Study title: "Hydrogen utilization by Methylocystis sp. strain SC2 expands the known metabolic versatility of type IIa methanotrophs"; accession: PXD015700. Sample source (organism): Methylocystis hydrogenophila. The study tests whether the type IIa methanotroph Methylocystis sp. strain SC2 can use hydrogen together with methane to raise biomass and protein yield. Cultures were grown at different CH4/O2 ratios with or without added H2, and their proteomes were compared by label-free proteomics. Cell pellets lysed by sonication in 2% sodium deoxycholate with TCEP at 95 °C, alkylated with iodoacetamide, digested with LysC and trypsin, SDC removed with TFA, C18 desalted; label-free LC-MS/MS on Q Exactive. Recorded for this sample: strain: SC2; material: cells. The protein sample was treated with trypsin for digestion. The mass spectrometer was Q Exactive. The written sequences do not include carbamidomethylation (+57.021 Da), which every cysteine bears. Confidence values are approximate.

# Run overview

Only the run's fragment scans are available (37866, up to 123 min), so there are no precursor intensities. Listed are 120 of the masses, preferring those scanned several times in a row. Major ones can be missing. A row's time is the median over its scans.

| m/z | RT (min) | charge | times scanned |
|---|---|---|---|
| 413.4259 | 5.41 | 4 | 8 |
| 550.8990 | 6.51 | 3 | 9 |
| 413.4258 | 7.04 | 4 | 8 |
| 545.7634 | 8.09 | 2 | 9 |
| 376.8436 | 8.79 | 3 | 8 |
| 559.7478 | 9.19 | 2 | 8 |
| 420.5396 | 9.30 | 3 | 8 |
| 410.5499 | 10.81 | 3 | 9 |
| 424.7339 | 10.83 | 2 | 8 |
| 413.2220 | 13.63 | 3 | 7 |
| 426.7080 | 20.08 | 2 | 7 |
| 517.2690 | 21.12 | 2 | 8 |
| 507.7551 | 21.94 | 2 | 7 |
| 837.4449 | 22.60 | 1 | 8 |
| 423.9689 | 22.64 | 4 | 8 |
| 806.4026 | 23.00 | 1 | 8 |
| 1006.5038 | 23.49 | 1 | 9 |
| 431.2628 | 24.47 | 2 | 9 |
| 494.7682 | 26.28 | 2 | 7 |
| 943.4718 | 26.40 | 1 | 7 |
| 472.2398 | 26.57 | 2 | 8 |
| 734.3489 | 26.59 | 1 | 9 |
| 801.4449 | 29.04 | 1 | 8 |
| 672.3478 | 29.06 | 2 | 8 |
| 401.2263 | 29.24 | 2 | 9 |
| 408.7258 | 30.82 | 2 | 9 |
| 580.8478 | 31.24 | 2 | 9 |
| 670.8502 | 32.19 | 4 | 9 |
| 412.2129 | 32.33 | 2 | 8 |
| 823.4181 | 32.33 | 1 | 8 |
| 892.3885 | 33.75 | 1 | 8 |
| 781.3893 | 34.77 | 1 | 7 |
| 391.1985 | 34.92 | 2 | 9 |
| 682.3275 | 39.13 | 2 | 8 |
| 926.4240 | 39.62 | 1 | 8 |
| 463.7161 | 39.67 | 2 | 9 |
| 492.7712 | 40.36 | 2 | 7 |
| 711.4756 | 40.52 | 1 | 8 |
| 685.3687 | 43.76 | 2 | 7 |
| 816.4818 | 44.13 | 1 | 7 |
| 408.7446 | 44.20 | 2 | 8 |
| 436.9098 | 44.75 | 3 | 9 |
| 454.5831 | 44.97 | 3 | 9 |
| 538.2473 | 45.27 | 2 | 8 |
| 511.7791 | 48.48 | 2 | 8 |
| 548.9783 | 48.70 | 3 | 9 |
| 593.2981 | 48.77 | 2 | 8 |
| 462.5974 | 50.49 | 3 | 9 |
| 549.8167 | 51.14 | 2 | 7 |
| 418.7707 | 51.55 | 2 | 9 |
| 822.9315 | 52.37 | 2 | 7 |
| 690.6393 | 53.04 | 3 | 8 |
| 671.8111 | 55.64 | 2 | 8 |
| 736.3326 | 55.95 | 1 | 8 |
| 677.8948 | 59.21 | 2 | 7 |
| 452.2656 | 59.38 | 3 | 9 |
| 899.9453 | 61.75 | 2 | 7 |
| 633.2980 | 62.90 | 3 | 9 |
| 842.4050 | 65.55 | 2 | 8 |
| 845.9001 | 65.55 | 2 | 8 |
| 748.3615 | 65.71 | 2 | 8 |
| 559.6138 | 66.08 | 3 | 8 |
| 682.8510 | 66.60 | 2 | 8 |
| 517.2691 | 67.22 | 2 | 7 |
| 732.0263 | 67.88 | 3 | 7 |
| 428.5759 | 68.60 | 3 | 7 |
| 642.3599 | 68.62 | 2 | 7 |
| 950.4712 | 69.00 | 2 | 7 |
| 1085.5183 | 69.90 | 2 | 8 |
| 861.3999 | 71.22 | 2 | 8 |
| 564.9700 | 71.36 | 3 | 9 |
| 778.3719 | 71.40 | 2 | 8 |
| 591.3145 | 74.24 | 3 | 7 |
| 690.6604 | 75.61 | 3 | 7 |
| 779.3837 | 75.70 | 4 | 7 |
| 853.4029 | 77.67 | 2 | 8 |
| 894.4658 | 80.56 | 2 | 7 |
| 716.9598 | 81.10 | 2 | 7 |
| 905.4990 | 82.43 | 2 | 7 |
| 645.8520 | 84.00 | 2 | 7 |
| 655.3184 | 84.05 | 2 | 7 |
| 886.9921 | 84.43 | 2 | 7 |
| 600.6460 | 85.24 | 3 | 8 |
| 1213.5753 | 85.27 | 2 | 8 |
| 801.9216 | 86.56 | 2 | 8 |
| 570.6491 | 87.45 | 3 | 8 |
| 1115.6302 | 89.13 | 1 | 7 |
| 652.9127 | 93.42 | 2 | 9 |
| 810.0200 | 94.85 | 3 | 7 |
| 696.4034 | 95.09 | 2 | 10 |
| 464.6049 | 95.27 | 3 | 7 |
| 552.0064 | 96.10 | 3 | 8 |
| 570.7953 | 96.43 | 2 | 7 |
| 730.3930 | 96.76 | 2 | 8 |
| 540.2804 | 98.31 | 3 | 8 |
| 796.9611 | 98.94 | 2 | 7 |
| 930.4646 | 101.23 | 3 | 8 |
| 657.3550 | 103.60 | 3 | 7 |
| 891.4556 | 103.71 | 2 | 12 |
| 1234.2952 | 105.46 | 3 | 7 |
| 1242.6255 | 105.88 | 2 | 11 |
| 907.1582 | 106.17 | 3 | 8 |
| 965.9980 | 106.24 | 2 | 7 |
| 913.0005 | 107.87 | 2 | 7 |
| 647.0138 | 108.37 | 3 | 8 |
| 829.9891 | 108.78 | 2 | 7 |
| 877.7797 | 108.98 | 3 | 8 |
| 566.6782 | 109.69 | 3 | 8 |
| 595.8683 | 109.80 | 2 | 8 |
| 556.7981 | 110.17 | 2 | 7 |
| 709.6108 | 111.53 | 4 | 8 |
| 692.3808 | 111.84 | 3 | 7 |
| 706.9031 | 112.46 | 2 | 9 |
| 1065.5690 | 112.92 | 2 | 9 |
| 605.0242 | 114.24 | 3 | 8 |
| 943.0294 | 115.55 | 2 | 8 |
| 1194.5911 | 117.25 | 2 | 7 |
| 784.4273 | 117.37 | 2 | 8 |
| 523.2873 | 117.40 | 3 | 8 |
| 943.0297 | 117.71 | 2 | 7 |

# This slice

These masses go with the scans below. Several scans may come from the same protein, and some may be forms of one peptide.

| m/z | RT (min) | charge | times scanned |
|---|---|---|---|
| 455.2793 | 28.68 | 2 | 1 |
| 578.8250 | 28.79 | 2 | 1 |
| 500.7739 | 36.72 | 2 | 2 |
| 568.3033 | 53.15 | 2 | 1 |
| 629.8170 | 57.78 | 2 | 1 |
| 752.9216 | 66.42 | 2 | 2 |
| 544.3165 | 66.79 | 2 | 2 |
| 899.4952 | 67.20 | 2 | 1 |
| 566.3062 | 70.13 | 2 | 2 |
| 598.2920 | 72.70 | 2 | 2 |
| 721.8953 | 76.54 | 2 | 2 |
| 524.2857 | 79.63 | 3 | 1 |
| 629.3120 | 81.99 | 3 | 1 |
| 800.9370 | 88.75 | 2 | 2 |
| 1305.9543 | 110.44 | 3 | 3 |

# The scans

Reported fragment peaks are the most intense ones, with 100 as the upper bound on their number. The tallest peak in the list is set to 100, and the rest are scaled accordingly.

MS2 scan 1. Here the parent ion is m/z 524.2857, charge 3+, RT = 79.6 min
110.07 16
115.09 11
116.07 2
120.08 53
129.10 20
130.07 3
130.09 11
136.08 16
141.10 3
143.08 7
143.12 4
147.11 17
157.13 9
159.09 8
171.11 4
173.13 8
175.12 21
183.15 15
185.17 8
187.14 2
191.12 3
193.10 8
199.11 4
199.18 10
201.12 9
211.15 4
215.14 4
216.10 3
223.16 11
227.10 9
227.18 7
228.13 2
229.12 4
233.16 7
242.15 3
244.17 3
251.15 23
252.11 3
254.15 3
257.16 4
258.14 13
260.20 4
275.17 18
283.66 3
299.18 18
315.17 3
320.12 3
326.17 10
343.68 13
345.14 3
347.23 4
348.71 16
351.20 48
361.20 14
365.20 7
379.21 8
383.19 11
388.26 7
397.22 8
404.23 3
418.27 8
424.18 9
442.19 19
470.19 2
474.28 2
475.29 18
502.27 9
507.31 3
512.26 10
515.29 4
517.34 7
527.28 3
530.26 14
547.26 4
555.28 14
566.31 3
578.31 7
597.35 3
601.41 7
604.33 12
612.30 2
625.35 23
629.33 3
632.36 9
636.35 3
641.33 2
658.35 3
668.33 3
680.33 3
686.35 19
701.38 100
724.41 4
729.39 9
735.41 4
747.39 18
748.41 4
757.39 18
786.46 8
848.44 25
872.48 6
Interpretation: PIDGFVGALPESQIK, 0.99
Source protein: Co-chaperone YbbN (F7D13_02605, A0ABX6EEW0, Methylocystis rosea)
Labelled peaks: Imm-F 120.08, y1-H2O 129.10, y1-NH3 130.09, y1 147.11, a2 183.15, b2 211.15, int(VGA) 228.13, int(GAL) 242.15, y2 260.20, int(DGF) 320.12, b3 326.17, int(ESQ) 345.14, y6++ 351.20, b4 383.19, y3 388.26, int(PESQ) 442.19, y4 475.29, a5 502.27, b5 530.26, int(PESQI) 555.28, y5 604.33, b6 629.33, a7 658.35, b7-H2O 668.33, b7 686.35, y6 701.38, a8 729.39, b8 757.39

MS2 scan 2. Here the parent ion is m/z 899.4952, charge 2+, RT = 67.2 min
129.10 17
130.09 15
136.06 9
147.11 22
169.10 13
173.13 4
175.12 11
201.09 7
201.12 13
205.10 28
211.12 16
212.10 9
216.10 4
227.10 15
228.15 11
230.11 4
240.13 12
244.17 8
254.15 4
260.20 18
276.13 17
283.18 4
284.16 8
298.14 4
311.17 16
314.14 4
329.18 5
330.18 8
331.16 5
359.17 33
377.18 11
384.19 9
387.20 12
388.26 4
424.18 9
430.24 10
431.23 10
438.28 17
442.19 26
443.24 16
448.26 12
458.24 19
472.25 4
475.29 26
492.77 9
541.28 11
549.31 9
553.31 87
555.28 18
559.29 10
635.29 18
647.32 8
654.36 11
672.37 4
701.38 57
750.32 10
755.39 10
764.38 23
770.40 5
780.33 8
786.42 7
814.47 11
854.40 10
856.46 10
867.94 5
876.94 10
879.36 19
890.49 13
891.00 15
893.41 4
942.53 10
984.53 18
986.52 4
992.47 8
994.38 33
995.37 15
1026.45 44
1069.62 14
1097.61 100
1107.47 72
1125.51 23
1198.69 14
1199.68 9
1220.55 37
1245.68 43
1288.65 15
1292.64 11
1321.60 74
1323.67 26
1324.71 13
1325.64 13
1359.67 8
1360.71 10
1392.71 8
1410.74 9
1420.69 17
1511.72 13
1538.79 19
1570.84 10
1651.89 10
Against scan 1, the neutral mass is about 227.14 Da heavier. Shared peaks include scan 1's y1, y2, y3, y4 and y6. Moved by the same mass: scan 1's b2 to 438.28 (b4 here), b3 to 553.31 (b5 here), b6 to 856.46 (b8 here), b8 to 984.53 (b10 here).
Interpretation: GR[Methyl]PIDGFVGALPESQIK, 0.90
Source protein: Co-chaperone YbbN (F7D13_02605, A0ABX6EEW0, Methylocystis rosea)
Labelled peaks: y1-H2O 129.10, y1-NH3 130.09, y1 147.11, b2-NH3 211.12, b2 228.15, y2 260.20, int(SQI-H2O) 311.17, int(PES) 314.14, int(SQI) 329.18, y3 388.26, b4 438.28, int(PESQ) 442.19, y4 475.29, b10++ 492.77, b11++ 549.31, b5 553.31, int(PESQI) 555.28, y6 701.38, y7 814.47, b8 856.46, parent-H2O++ 890.49, parent-NH3++ 891.00, y9 942.53, b10 984.53, a11 1069.62, b11 1097.61, y12 1245.68, y13 1360.71, b14-H2O 1392.71, b14 1410.74, b15 1538.79, y15 1570.84, b16 1651.89

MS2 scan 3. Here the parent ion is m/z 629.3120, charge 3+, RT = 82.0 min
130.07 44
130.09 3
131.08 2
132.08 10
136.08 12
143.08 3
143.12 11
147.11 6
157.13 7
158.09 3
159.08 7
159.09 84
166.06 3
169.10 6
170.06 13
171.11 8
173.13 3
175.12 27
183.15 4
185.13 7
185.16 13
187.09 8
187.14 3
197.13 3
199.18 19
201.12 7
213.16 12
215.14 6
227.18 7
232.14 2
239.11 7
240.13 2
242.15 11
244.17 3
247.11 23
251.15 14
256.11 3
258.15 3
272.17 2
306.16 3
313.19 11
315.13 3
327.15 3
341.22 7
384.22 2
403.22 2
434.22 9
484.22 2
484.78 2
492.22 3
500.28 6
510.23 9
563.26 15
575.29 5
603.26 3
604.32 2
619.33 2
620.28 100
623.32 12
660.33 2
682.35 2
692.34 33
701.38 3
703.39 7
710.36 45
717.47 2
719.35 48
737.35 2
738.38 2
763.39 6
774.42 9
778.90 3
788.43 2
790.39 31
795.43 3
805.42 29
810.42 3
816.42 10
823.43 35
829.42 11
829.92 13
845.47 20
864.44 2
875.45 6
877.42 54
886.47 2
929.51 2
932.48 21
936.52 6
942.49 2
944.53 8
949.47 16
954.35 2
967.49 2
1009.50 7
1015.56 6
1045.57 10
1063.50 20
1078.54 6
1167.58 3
Interpretation: LHSGDLSIWSAVGEQMR, 0.99
Source protein: Precorrin-4 C(11)-methyltransferase (cobM, A0ABX6EFM2, Methylocystis rosea)
Labelled peaks: int(SA-CO) 131.08, int(AV-CO) 143.12, y1-NH3 158.09, int(SA) 159.08, Imm-W 159.09, int(AV) 171.11, int(LS-CO) 173.13, y1 175.12, int(LS) 201.12, int(SAV-H2O) 240.13, b2 251.15, int(SAV) 258.15, y2 306.16, int(GEQ) 315.13, b8-H2O++ 403.22, y3 434.22, b5-H2O 492.22, b5 510.23, y4 563.26, b11-H2O++ 575.29, y5-NH3 603.26, y5 620.28, b6 623.32, a7 682.35, b7-H2O 692.34, b7 710.36, y6 719.35, y13-H2O++ 737.35, y7 790.39, a8 795.43, b8-H2O 805.42, b8 823.43, y8 877.42, b9 1009.50, y9 1063.50, b10-H2O 1078.54, b11 1167.58

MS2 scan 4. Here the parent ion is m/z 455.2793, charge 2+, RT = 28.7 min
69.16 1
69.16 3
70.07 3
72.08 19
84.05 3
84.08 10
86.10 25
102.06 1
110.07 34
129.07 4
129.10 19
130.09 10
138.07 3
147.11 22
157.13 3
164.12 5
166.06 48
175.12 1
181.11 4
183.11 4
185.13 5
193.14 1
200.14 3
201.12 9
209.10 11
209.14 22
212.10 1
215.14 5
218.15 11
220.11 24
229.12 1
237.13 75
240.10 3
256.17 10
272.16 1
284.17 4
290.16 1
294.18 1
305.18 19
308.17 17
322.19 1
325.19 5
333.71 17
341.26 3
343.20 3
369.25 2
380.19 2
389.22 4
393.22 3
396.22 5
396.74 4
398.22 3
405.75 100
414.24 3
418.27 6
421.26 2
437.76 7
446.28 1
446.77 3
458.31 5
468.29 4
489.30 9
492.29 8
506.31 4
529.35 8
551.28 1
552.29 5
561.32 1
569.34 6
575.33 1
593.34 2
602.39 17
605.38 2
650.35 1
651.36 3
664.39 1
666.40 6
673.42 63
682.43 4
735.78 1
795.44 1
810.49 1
Interpretation: VHALAISAK, 0.99
Source protein: BolA family transcriptional regulator (F7D13_10835, A0ABX6EJH6, Methylocystis rosea)
Labelled peaks: Imm-V 72.08, Imm-K-NH3 84.08, Imm-L/I 86.10, Imm-H 110.07, y1-H2O 129.10, y1-NH3 130.09, y1 147.11, int(AL-CO) 157.13, int(HA-CO) 181.11, int(AL) 185.13, y2-H2O 200.14, y2-NH3 201.12, int(HA) 209.10, a2 209.14, y2 218.15, b2 237.13, int(ALA) 256.17, int(AIS) 272.16, b3-H2O 290.16, y3 305.18, b3 308.17, int(HAL) 322.19, int(AISA) 343.20, int(ALAI) 369.25, int(HALA) 393.22, y8-H2O++ 396.74, y8++ 405.75, y4 418.27, b4 421.26, parent-H2O++ 446.28, parent-NH3++ 446.77, y5 489.30, b5 492.29, y6 602.39, b6 605.38, y7 673.42, y8 810.49

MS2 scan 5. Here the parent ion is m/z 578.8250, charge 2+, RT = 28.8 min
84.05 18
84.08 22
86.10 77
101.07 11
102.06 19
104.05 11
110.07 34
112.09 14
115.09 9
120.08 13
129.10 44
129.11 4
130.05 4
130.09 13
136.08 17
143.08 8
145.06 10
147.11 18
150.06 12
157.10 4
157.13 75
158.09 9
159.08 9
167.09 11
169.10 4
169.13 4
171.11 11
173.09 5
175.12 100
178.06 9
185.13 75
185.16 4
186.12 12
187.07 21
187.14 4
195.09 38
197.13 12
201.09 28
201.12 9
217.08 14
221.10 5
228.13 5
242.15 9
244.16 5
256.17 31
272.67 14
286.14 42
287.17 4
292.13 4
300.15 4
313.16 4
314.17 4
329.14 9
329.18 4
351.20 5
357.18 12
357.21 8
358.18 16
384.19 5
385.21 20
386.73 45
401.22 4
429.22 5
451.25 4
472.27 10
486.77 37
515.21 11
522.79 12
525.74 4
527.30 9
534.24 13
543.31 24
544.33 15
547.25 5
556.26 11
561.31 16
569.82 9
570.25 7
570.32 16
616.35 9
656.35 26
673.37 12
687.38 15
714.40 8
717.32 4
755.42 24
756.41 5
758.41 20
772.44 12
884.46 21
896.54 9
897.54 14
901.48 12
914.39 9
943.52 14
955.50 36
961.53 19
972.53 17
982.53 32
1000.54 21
Interpretation: ALAEVENVRR, 0.99
Source protein: Protein GrpE (grpE, A0A3G8M1I1, Methylocystis rosea)
Labelled peaks: Imm-E-H2O 84.05, Imm-L/I 86.10, Imm-E 102.06, Imm-R-NH3 112.09, a2 157.13, y1-NH3 158.09, int(AE-CO) 173.09, y1 175.12, b2 185.13, int(AE) 201.09, b3 256.17, int(AEV) 300.15, int(LAE) 314.17, a4 357.21, b4 385.21, y6++ 386.73, y7++ 451.25, y8++ 486.77, y4-NH3 527.30, y9++ 543.31, y4 544.33, parent-H2O++ 569.82, y5-NH3 656.35, y5 673.37, y6-NH3 755.42, y6 772.44, y7-NH3 884.46, y7 901.48, y8-NH3 955.50, y8 972.53, b9 982.53

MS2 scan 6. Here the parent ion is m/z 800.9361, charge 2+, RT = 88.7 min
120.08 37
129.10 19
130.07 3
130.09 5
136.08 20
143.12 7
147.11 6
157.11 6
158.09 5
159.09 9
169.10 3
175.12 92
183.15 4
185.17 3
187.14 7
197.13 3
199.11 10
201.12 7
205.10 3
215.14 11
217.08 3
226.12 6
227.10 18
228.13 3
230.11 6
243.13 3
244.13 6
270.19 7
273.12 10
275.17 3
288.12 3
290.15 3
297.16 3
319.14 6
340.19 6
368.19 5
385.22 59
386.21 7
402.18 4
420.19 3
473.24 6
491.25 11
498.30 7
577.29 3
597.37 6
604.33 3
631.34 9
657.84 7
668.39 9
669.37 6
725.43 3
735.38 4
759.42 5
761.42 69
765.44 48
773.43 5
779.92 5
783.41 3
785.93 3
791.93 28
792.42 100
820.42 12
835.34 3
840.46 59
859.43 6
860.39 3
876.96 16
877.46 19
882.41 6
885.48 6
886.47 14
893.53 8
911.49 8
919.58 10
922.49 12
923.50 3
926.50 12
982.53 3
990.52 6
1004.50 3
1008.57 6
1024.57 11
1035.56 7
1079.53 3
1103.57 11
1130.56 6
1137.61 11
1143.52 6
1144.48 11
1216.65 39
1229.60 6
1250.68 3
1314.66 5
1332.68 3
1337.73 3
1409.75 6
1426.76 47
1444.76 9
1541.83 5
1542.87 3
Interpretation: unidentified

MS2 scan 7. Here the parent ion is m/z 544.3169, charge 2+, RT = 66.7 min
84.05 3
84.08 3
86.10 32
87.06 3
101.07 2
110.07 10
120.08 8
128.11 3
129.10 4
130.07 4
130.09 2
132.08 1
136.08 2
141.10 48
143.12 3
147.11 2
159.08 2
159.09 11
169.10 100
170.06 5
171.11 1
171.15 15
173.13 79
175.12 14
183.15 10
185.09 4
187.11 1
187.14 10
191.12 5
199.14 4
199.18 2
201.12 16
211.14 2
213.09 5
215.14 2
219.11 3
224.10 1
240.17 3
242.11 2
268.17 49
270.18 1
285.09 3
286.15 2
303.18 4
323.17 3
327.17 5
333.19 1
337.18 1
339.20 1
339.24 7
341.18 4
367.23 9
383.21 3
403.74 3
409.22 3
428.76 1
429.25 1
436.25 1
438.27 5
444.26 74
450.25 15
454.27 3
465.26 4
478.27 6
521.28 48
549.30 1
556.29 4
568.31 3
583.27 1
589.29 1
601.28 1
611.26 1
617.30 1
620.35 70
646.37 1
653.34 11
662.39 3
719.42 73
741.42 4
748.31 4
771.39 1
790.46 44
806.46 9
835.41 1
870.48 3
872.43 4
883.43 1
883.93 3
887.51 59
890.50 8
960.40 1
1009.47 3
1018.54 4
Interpretation: SIPAVVAFQR, 0.99
Source protein: Co-chaperone YbbN (F7D13_02605, A0ABX6EEW0, Methylocystis rosea)
Labelled peaks: Imm-Q-NH3 84.05, Imm-L/I 86.10, Imm-Q 101.07, Imm-F 120.08, int(PA-CO) 141.10, int(AV-CO) 143.12, int(PA) 169.10, int(AV) 171.11, int(VV-CO) 171.15, a2 173.13, y1 175.12, int(IP-CO) 183.15, int(AF-CO) 191.12, int(VV) 199.14, b2 201.12, int(IP) 211.14, int(AF) 219.11, int(PAV) 268.17, a3 270.18, y2-NH3 286.15, y2 303.18, int(PAVV) 367.23, int(PAVVA) 438.27, y8++ 444.26, y3 450.25, y4 521.28, y5 620.35, y6 719.42, y7 790.46, y8-NH3 870.48, y8 887.51

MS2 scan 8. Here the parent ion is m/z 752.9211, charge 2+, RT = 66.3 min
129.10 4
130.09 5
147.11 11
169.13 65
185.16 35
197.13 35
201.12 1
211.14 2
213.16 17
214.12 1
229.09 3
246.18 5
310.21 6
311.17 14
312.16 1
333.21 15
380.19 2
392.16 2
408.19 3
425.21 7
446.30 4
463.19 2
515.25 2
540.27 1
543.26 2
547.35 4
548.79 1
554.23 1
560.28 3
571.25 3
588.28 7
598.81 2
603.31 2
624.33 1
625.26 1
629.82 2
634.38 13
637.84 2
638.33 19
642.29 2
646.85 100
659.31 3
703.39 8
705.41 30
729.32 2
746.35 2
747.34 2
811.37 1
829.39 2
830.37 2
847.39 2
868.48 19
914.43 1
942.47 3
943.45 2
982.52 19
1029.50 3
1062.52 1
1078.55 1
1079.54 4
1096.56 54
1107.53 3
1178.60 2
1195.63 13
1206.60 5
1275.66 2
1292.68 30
Interpretation: no peptide assigned

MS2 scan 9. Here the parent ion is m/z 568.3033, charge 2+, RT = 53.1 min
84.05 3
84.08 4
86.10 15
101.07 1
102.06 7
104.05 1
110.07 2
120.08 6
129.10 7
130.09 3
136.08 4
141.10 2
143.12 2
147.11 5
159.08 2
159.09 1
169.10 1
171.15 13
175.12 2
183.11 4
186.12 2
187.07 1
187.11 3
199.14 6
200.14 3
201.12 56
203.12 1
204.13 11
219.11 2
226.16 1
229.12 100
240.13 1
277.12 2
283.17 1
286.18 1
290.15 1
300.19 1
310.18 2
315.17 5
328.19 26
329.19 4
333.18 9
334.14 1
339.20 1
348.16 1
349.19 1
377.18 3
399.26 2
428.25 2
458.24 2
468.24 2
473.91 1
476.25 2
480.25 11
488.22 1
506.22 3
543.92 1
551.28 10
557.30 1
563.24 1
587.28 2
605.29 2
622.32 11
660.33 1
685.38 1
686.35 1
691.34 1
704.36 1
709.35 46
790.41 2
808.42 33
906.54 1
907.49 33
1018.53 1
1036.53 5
Interpretation: VEVVSAAFEGK, 0.99
Source protein: BolA family transcriptional regulator (F7D13_10835, A0ABX6EJH6, Methylocystis rosea)
Labelled peaks: Imm-E-H2O 84.05, Imm-K-NH3 84.08, Imm-E 102.06, Imm-F 120.08, y1-H2O 129.10, y1-NH3 130.09, y1 147.11, int(SA) 159.08, int(VV-CO) 171.15, y2-H2O 186.12, int(EG) 187.07, y2-NH3 187.11, int(VV) 199.14, a2 201.12, y2 204.13, int(AF) 219.11, b2 229.12, int(FE) 277.12, int(VVS) 286.18, int(AAF) 290.15, a3 300.19, b3-H2O 310.18, y3-H2O 315.17, b3 328.19, y3 333.18, int(FEG) 334.14, int(AFE) 348.16, int(SAAF) 377.18, y4 480.25, y5 551.28, y6-NH3 605.29, y6 622.32, y7-H2O 691.34, y7 709.35, y8-H2O 790.41, y8 808.42, y9 907.49, y10-H2O 1018.53, y10 1036.53

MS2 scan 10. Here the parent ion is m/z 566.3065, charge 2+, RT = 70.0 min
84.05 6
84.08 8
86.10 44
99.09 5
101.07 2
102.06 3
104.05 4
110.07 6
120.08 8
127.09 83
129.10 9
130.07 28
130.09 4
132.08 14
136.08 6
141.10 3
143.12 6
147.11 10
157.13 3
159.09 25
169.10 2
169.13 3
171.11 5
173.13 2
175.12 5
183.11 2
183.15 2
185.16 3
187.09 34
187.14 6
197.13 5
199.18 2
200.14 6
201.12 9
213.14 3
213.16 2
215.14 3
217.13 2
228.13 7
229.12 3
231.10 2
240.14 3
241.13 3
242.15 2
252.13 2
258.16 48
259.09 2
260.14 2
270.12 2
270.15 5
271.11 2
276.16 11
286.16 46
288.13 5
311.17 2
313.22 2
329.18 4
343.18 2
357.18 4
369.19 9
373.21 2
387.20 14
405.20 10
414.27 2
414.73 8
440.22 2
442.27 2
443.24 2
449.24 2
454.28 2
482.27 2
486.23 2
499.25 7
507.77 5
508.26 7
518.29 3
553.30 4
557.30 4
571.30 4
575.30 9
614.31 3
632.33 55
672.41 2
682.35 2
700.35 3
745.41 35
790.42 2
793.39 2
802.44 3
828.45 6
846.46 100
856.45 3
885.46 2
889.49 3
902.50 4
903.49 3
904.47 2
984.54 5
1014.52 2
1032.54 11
Interpretation: VWTLGGLEEK, 0.99
Source protein: Invasion associated locus B family protein (F7D13_13390, A0ABX6ELG3, Methylocystis rosea)
Labelled peaks: Imm-E-H2O 84.05, Imm-K-NH3 84.08, Imm-L/I 86.10, Imm-E 102.06, y1-H2O 129.10, y1-NH3 130.09, int(LG-CO) 143.12, y1 147.11, Imm-W 159.09, int(LG) 171.11, int(TL-CO) 187.14, int(TL-H2O) 197.13, int(TL) 215.14, int(LGG) 228.13, int(EE-CO) 231.10, a2 258.16, int(EE) 259.09, int(WT-CO) 260.14, int(WT-H2O) 270.12, y2 276.16, b2 286.16, int(WT) 288.13, int(TLGG) 329.18, int(GGLE) 357.18, b3-H2O 369.19, y7++ 373.21, b3 387.20, y3 405.20, y8-H2O++ 414.73, b4-H2O 482.27, y9-H2O++ 507.77, y9-NH3++ 508.26, y4 518.29, b5 557.30, y5 575.30, y6-H2O 614.31, y6 632.33, y7 745.41, y8-H2O 828.45, y8 846.46, y9-H2O 1014.52, y9 1032.54

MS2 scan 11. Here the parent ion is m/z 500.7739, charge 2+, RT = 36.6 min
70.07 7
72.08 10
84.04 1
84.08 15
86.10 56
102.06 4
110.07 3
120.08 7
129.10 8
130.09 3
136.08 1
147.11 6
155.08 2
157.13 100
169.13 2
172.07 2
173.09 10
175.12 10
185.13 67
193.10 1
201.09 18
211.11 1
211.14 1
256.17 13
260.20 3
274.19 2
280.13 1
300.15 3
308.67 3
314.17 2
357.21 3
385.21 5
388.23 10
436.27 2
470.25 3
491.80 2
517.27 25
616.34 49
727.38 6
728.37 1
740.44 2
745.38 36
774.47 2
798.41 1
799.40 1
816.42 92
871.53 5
Relative to scan 5, the neutral mass is about 156.10 Da lighter. Shared peaks include that scan's b2, b3, b4 and y1. Shifted by that mass, divided by the ion's charge: scan 5's y4 to 388.23 (y3 here), y5 to 517.27 (y4 here), y6 to 616.34 (y5 here), y6++ to 308.67 (y5++ here), y7 to 745.38 (y6 here).
Interpretation: ALAEVENVR, 0.99
Source protein: Protein GrpE (grpE, A0A3G8M1I1, Methylocystis rosea)
Labelled peaks: Imm-V 72.08, Imm-E-H2O 84.04, Imm-L/I 86.10, Imm-E 102.06, a2 157.13, int(AE-CO) 173.09, y1 175.12, b2 185.13, int(AE) 201.09, b3 256.17, y2 274.19, int(AEV) 300.15, y5++ 308.67, int(LAE) 314.17, a4 357.21, b4 385.21, y3 388.23, y4 517.27, y5 616.34, y6 745.38, y7-H2O 798.41, y7-NH3 799.40, y7 816.42

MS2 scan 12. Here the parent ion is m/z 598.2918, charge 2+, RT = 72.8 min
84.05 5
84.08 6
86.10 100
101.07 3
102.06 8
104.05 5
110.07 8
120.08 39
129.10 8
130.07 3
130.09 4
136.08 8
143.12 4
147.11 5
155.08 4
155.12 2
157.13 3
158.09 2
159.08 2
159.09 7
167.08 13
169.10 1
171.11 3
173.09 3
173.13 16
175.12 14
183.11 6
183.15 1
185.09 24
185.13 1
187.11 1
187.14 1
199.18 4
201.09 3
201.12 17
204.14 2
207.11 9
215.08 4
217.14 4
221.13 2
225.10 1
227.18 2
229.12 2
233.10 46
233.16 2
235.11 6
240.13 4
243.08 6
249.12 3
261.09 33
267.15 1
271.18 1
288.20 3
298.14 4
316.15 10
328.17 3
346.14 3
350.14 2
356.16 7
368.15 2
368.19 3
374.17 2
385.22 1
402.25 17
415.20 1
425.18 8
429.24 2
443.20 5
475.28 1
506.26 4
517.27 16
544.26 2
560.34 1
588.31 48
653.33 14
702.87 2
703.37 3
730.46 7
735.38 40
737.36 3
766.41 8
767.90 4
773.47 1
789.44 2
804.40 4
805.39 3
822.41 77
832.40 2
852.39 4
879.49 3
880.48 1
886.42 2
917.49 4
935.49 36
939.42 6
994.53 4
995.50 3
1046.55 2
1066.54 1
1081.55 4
Interpretation: EMLSFADNLR, 0.99
Source protein: Protein GrpE (grpE, A0A3G8M1I1, Methylocystis rosea)
Labelled peaks: Imm-E-H2O 84.05, Imm-L/I 86.10, a1 102.06, Imm-M 104.05, Imm-F 120.08, y1-NH3 158.09, int(LS-CO) 173.13, y1 175.12, int(LS-H2O) 183.11, int(LS) 201.12, int(SF-CO) 207.11, a2 233.10, int(SF) 235.11, b2-H2O 243.08, b2 261.09, y2-NH3 271.18, y2 288.20, b3-H2O 356.16, y6++ 368.19, b3 374.17, y3-NH3 385.22, y3 402.25, b4-H2O 443.20, y4 517.27, y5 588.31, y6 735.38, y7-H2O 804.40, y7-NH3 805.39, y7 822.41, y8-H2O 917.49, y8 935.49, y9 1066.54
Likely interfering peptide: GSLSDMMSQLK [z=2] - y1 147.11, y4 475.28, y6 737.36, y7 852.39, y8 939.42

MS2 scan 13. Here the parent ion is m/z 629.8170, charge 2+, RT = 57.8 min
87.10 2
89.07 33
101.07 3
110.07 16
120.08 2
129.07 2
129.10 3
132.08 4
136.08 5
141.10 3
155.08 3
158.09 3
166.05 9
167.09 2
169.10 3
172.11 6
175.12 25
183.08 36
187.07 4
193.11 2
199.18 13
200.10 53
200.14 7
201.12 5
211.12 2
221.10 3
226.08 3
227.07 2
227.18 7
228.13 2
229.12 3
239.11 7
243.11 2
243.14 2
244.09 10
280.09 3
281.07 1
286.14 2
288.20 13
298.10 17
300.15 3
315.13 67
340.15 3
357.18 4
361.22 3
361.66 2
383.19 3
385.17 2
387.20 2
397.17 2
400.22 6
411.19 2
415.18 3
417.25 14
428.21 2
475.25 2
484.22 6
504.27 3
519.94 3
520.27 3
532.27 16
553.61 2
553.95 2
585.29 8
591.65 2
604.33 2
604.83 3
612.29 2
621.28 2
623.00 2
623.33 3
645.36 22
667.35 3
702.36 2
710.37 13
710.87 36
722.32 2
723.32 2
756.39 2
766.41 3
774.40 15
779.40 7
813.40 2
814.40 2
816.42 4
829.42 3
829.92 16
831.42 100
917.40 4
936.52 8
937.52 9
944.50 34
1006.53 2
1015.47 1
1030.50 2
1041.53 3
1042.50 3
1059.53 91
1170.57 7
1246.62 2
Interpretation: AQDLGELDELR, 0.99
Source protein: Co-chaperone YbbN (F7D13_02605, A0ABX6EEW0, Methylocystis rosea)
Labelled peaks: Imm-Q 101.07, y1-NH3 158.09, a2 172.11, y1 175.12, b2-NH3 183.08, int(GE) 187.07, b2 200.10, int(DL-CO) 201.12, int(DL) 229.12, int(QD) 244.09, int(DLG) 286.14, y2 288.20, b3-NH3 298.10, int(LGE) 300.15, b3 315.13, int(QDL) 357.18, y3-NH3 400.22, b4-NH3 411.19, int(DLGE) 415.18, y3 417.25, b4 428.21, y4 532.27, y10-H2O++ 585.29, y5 645.36, y6-H2O 756.39, y6 774.40, y7-NH3 814.40, y7 831.42, y8 944.50, y9-NH3 1042.50, y9 1059.53, y10-NH3 1170.57

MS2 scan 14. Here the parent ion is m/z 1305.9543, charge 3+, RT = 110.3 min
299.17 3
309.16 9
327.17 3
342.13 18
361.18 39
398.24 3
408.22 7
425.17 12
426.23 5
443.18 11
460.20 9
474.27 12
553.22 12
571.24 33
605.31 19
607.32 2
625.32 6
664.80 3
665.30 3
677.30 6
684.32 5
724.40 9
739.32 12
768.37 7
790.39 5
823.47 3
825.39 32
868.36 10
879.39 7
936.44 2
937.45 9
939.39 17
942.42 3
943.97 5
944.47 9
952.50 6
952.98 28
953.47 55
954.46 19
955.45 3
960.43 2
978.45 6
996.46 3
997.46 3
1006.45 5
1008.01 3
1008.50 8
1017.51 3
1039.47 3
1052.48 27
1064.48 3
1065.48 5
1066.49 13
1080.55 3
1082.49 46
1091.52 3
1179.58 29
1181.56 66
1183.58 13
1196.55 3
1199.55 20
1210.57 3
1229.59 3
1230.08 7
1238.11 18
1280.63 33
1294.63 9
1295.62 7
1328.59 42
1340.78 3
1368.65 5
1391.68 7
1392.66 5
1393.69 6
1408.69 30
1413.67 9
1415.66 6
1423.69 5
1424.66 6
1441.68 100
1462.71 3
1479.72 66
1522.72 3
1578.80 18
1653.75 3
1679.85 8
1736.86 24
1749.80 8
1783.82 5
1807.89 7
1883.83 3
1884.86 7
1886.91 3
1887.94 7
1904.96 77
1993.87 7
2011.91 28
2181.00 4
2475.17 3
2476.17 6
Interpretation: FDPNQHEALFEIPDETQPAGTVAQVVEQGYMIGER, 0.99
Source protein: Protein GrpE (grpE, A0A3G8M1I1, Methylocystis rosea)
Labelled peaks: int(VAQ) 299.17, int(TQP-H2O) 309.16, int(TQP) 327.17, int(PDE) 342.13, y3 361.18, int(VAQV) 398.24, int(PAGTV) 426.23, int(PDET) 443.18, y4 474.27, int(PDETQ) 571.24, y5 605.31, b11++ 664.80, b11++ isotope 665.30, int(PNQHEA) 677.30, b6 739.32, y6 768.37, y7 825.39, b7 868.36, y8-NH3 936.44, b8 939.39, b16++ 942.42, y18-H2O++ 943.97, y18-NH3++ 944.47, y18++ 952.98, y8 953.47, b17-H2O++ 997.46, b17++ 1006.45, y19-H2O++ 1008.01, y19-NH3++ 1008.50, b9 1052.48, y9-H2O 1064.48, y9-NH3 1065.48, y9 1082.49, y10 1181.56, b10 1199.55, b22-NH3++ 1210.57, y23-NH3++ 1229.59, y23++ 1238.11, y11 1280.63, y24++ 1294.63, b11 1328.59, y12-NH3 1391.68, y12 1408.69, b12-H2O 1423.69, b12-NH3 1424.66, b12 1441.68, y13-NH3 1462.71, y13 1479.72, y14 1578.80, b14 1653.75, y15 1679.85, y16 1736.86, y17 1807.89, b16 1883.83, y18-H2O 1886.91, y18-NH3 1887.94, y18 1904.96, b17-H2O 1993.87, b17 2011.91, y23 2475.17, y23 isotope 2476.17

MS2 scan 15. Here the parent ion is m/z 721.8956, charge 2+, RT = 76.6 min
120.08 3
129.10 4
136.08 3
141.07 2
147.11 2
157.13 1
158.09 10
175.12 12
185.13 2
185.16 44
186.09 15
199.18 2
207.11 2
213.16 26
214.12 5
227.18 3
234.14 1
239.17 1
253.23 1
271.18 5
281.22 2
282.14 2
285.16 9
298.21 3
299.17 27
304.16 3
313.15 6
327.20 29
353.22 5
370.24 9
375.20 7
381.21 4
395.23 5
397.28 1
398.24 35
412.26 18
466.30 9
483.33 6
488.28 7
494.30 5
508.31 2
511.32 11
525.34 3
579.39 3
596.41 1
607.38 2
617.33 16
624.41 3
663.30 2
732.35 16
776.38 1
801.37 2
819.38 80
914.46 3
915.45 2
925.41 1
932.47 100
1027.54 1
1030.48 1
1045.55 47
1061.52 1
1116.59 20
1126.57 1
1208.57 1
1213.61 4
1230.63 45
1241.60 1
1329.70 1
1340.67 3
Interpretation: LVNALLSDELAER, 0.99
Source protein: BolA family transcriptional regulator (F7D13_10835, A0ABX6EJH6, Methylocystis rosea)
Labelled peaks: int(AL-CO) 157.13, y1-NH3 158.09, y1 175.12, int(AL) 185.13, a2 185.16, int(NA) 186.09, int(LL-CO) 199.18, b2 213.16, int(VN) 214.12, int(LL) 227.18, int(VNA) 285.16, int(ALL) 298.21, int(NAL) 299.17, y2 304.16, b3 327.20, a4 370.24, y3 375.20, b4-NH3 381.21, b4 398.24, int(NALL) 412.26, a5 483.33, y4 488.28, b5-NH3 494.30, b5 511.32, a6 596.41, b6-NH3 607.38, y5 617.33, b6 624.41, y6 732.35, y7-H2O 801.37, y7 819.38, y8-H2O 914.46, y8-NH3 915.45, y8 932.47, y9-H2O 1027.54, y9 1045.55, y10 1116.59, y11-NH3 1213.61, y11 1230.63, y12 1329.70

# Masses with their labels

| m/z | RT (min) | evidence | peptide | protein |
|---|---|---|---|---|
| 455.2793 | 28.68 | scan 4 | VHALAISAK | BolA family transcriptional regulator (A0ABX6EJH6) |
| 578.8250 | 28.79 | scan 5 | ALAEVENVRR | grpE |
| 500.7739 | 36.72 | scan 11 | ALAEVENVR | grpE |
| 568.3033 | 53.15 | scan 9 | VEVVSAAFEGK | BolA family transcriptional regulator (A0ABX6EJH6) |
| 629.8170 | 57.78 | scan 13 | AQDLGELDELR | Co-chaperone YbbN (A0ABX6EEW0) |
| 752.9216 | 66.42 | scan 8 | no label | - |
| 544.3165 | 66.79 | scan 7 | SIPAVVAFQR | Co-chaperone YbbN (A0ABX6EEW0) |
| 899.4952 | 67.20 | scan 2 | GR[Methyl]PIDGFVGALPESQIK | Co-chaperone YbbN (A0ABX6EEW0) |
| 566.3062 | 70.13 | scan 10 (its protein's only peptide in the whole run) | VWTLGGLEEK | Invasion associated locus B family protein (A0ABX6ELG3) (rests on one peptide) |
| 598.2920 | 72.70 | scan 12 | EMLSFADNLR | grpE |
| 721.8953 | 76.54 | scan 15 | LVNALLSDELAER | BolA family transcriptional regulator (A0ABX6EJH6) |
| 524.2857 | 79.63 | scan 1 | PIDGFVGALPESQIK | Co-chaperone YbbN (A0ABX6EEW0) |
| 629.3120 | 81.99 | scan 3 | LHSGDLSIWSAVGEQMR | cobM |
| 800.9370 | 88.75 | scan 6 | no label | - |
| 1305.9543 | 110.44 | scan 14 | FDPNQHEALFEIPDETQPAGTVAQVVEQGYMIGER | grpE |

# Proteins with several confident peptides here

- Scans 1, 2, 7 and 13: 4 peptides of Co-chaperone YbbN (F7D13_02605, A0ABX6EEW0, Methylocystis rosea). These scans cover residues 86-112 and 208-218 of its 297 residues.
- Scans 4, 9 and 15: 3 peptides of BolA family transcriptional regulator (F7D13_10835, A0ABX6EJH6, Methylocystis rosea). These scans cover residues 51-61 and 69-90 of its 98 residues.
- Scans 5, 11, 12 and 14: 4 peptides of Protein GrpE (grpE, A0A3G8M1I1, Methylocystis rosea). These scans cover residues 60-69, 89-98 and 147-181 of its 198 residues.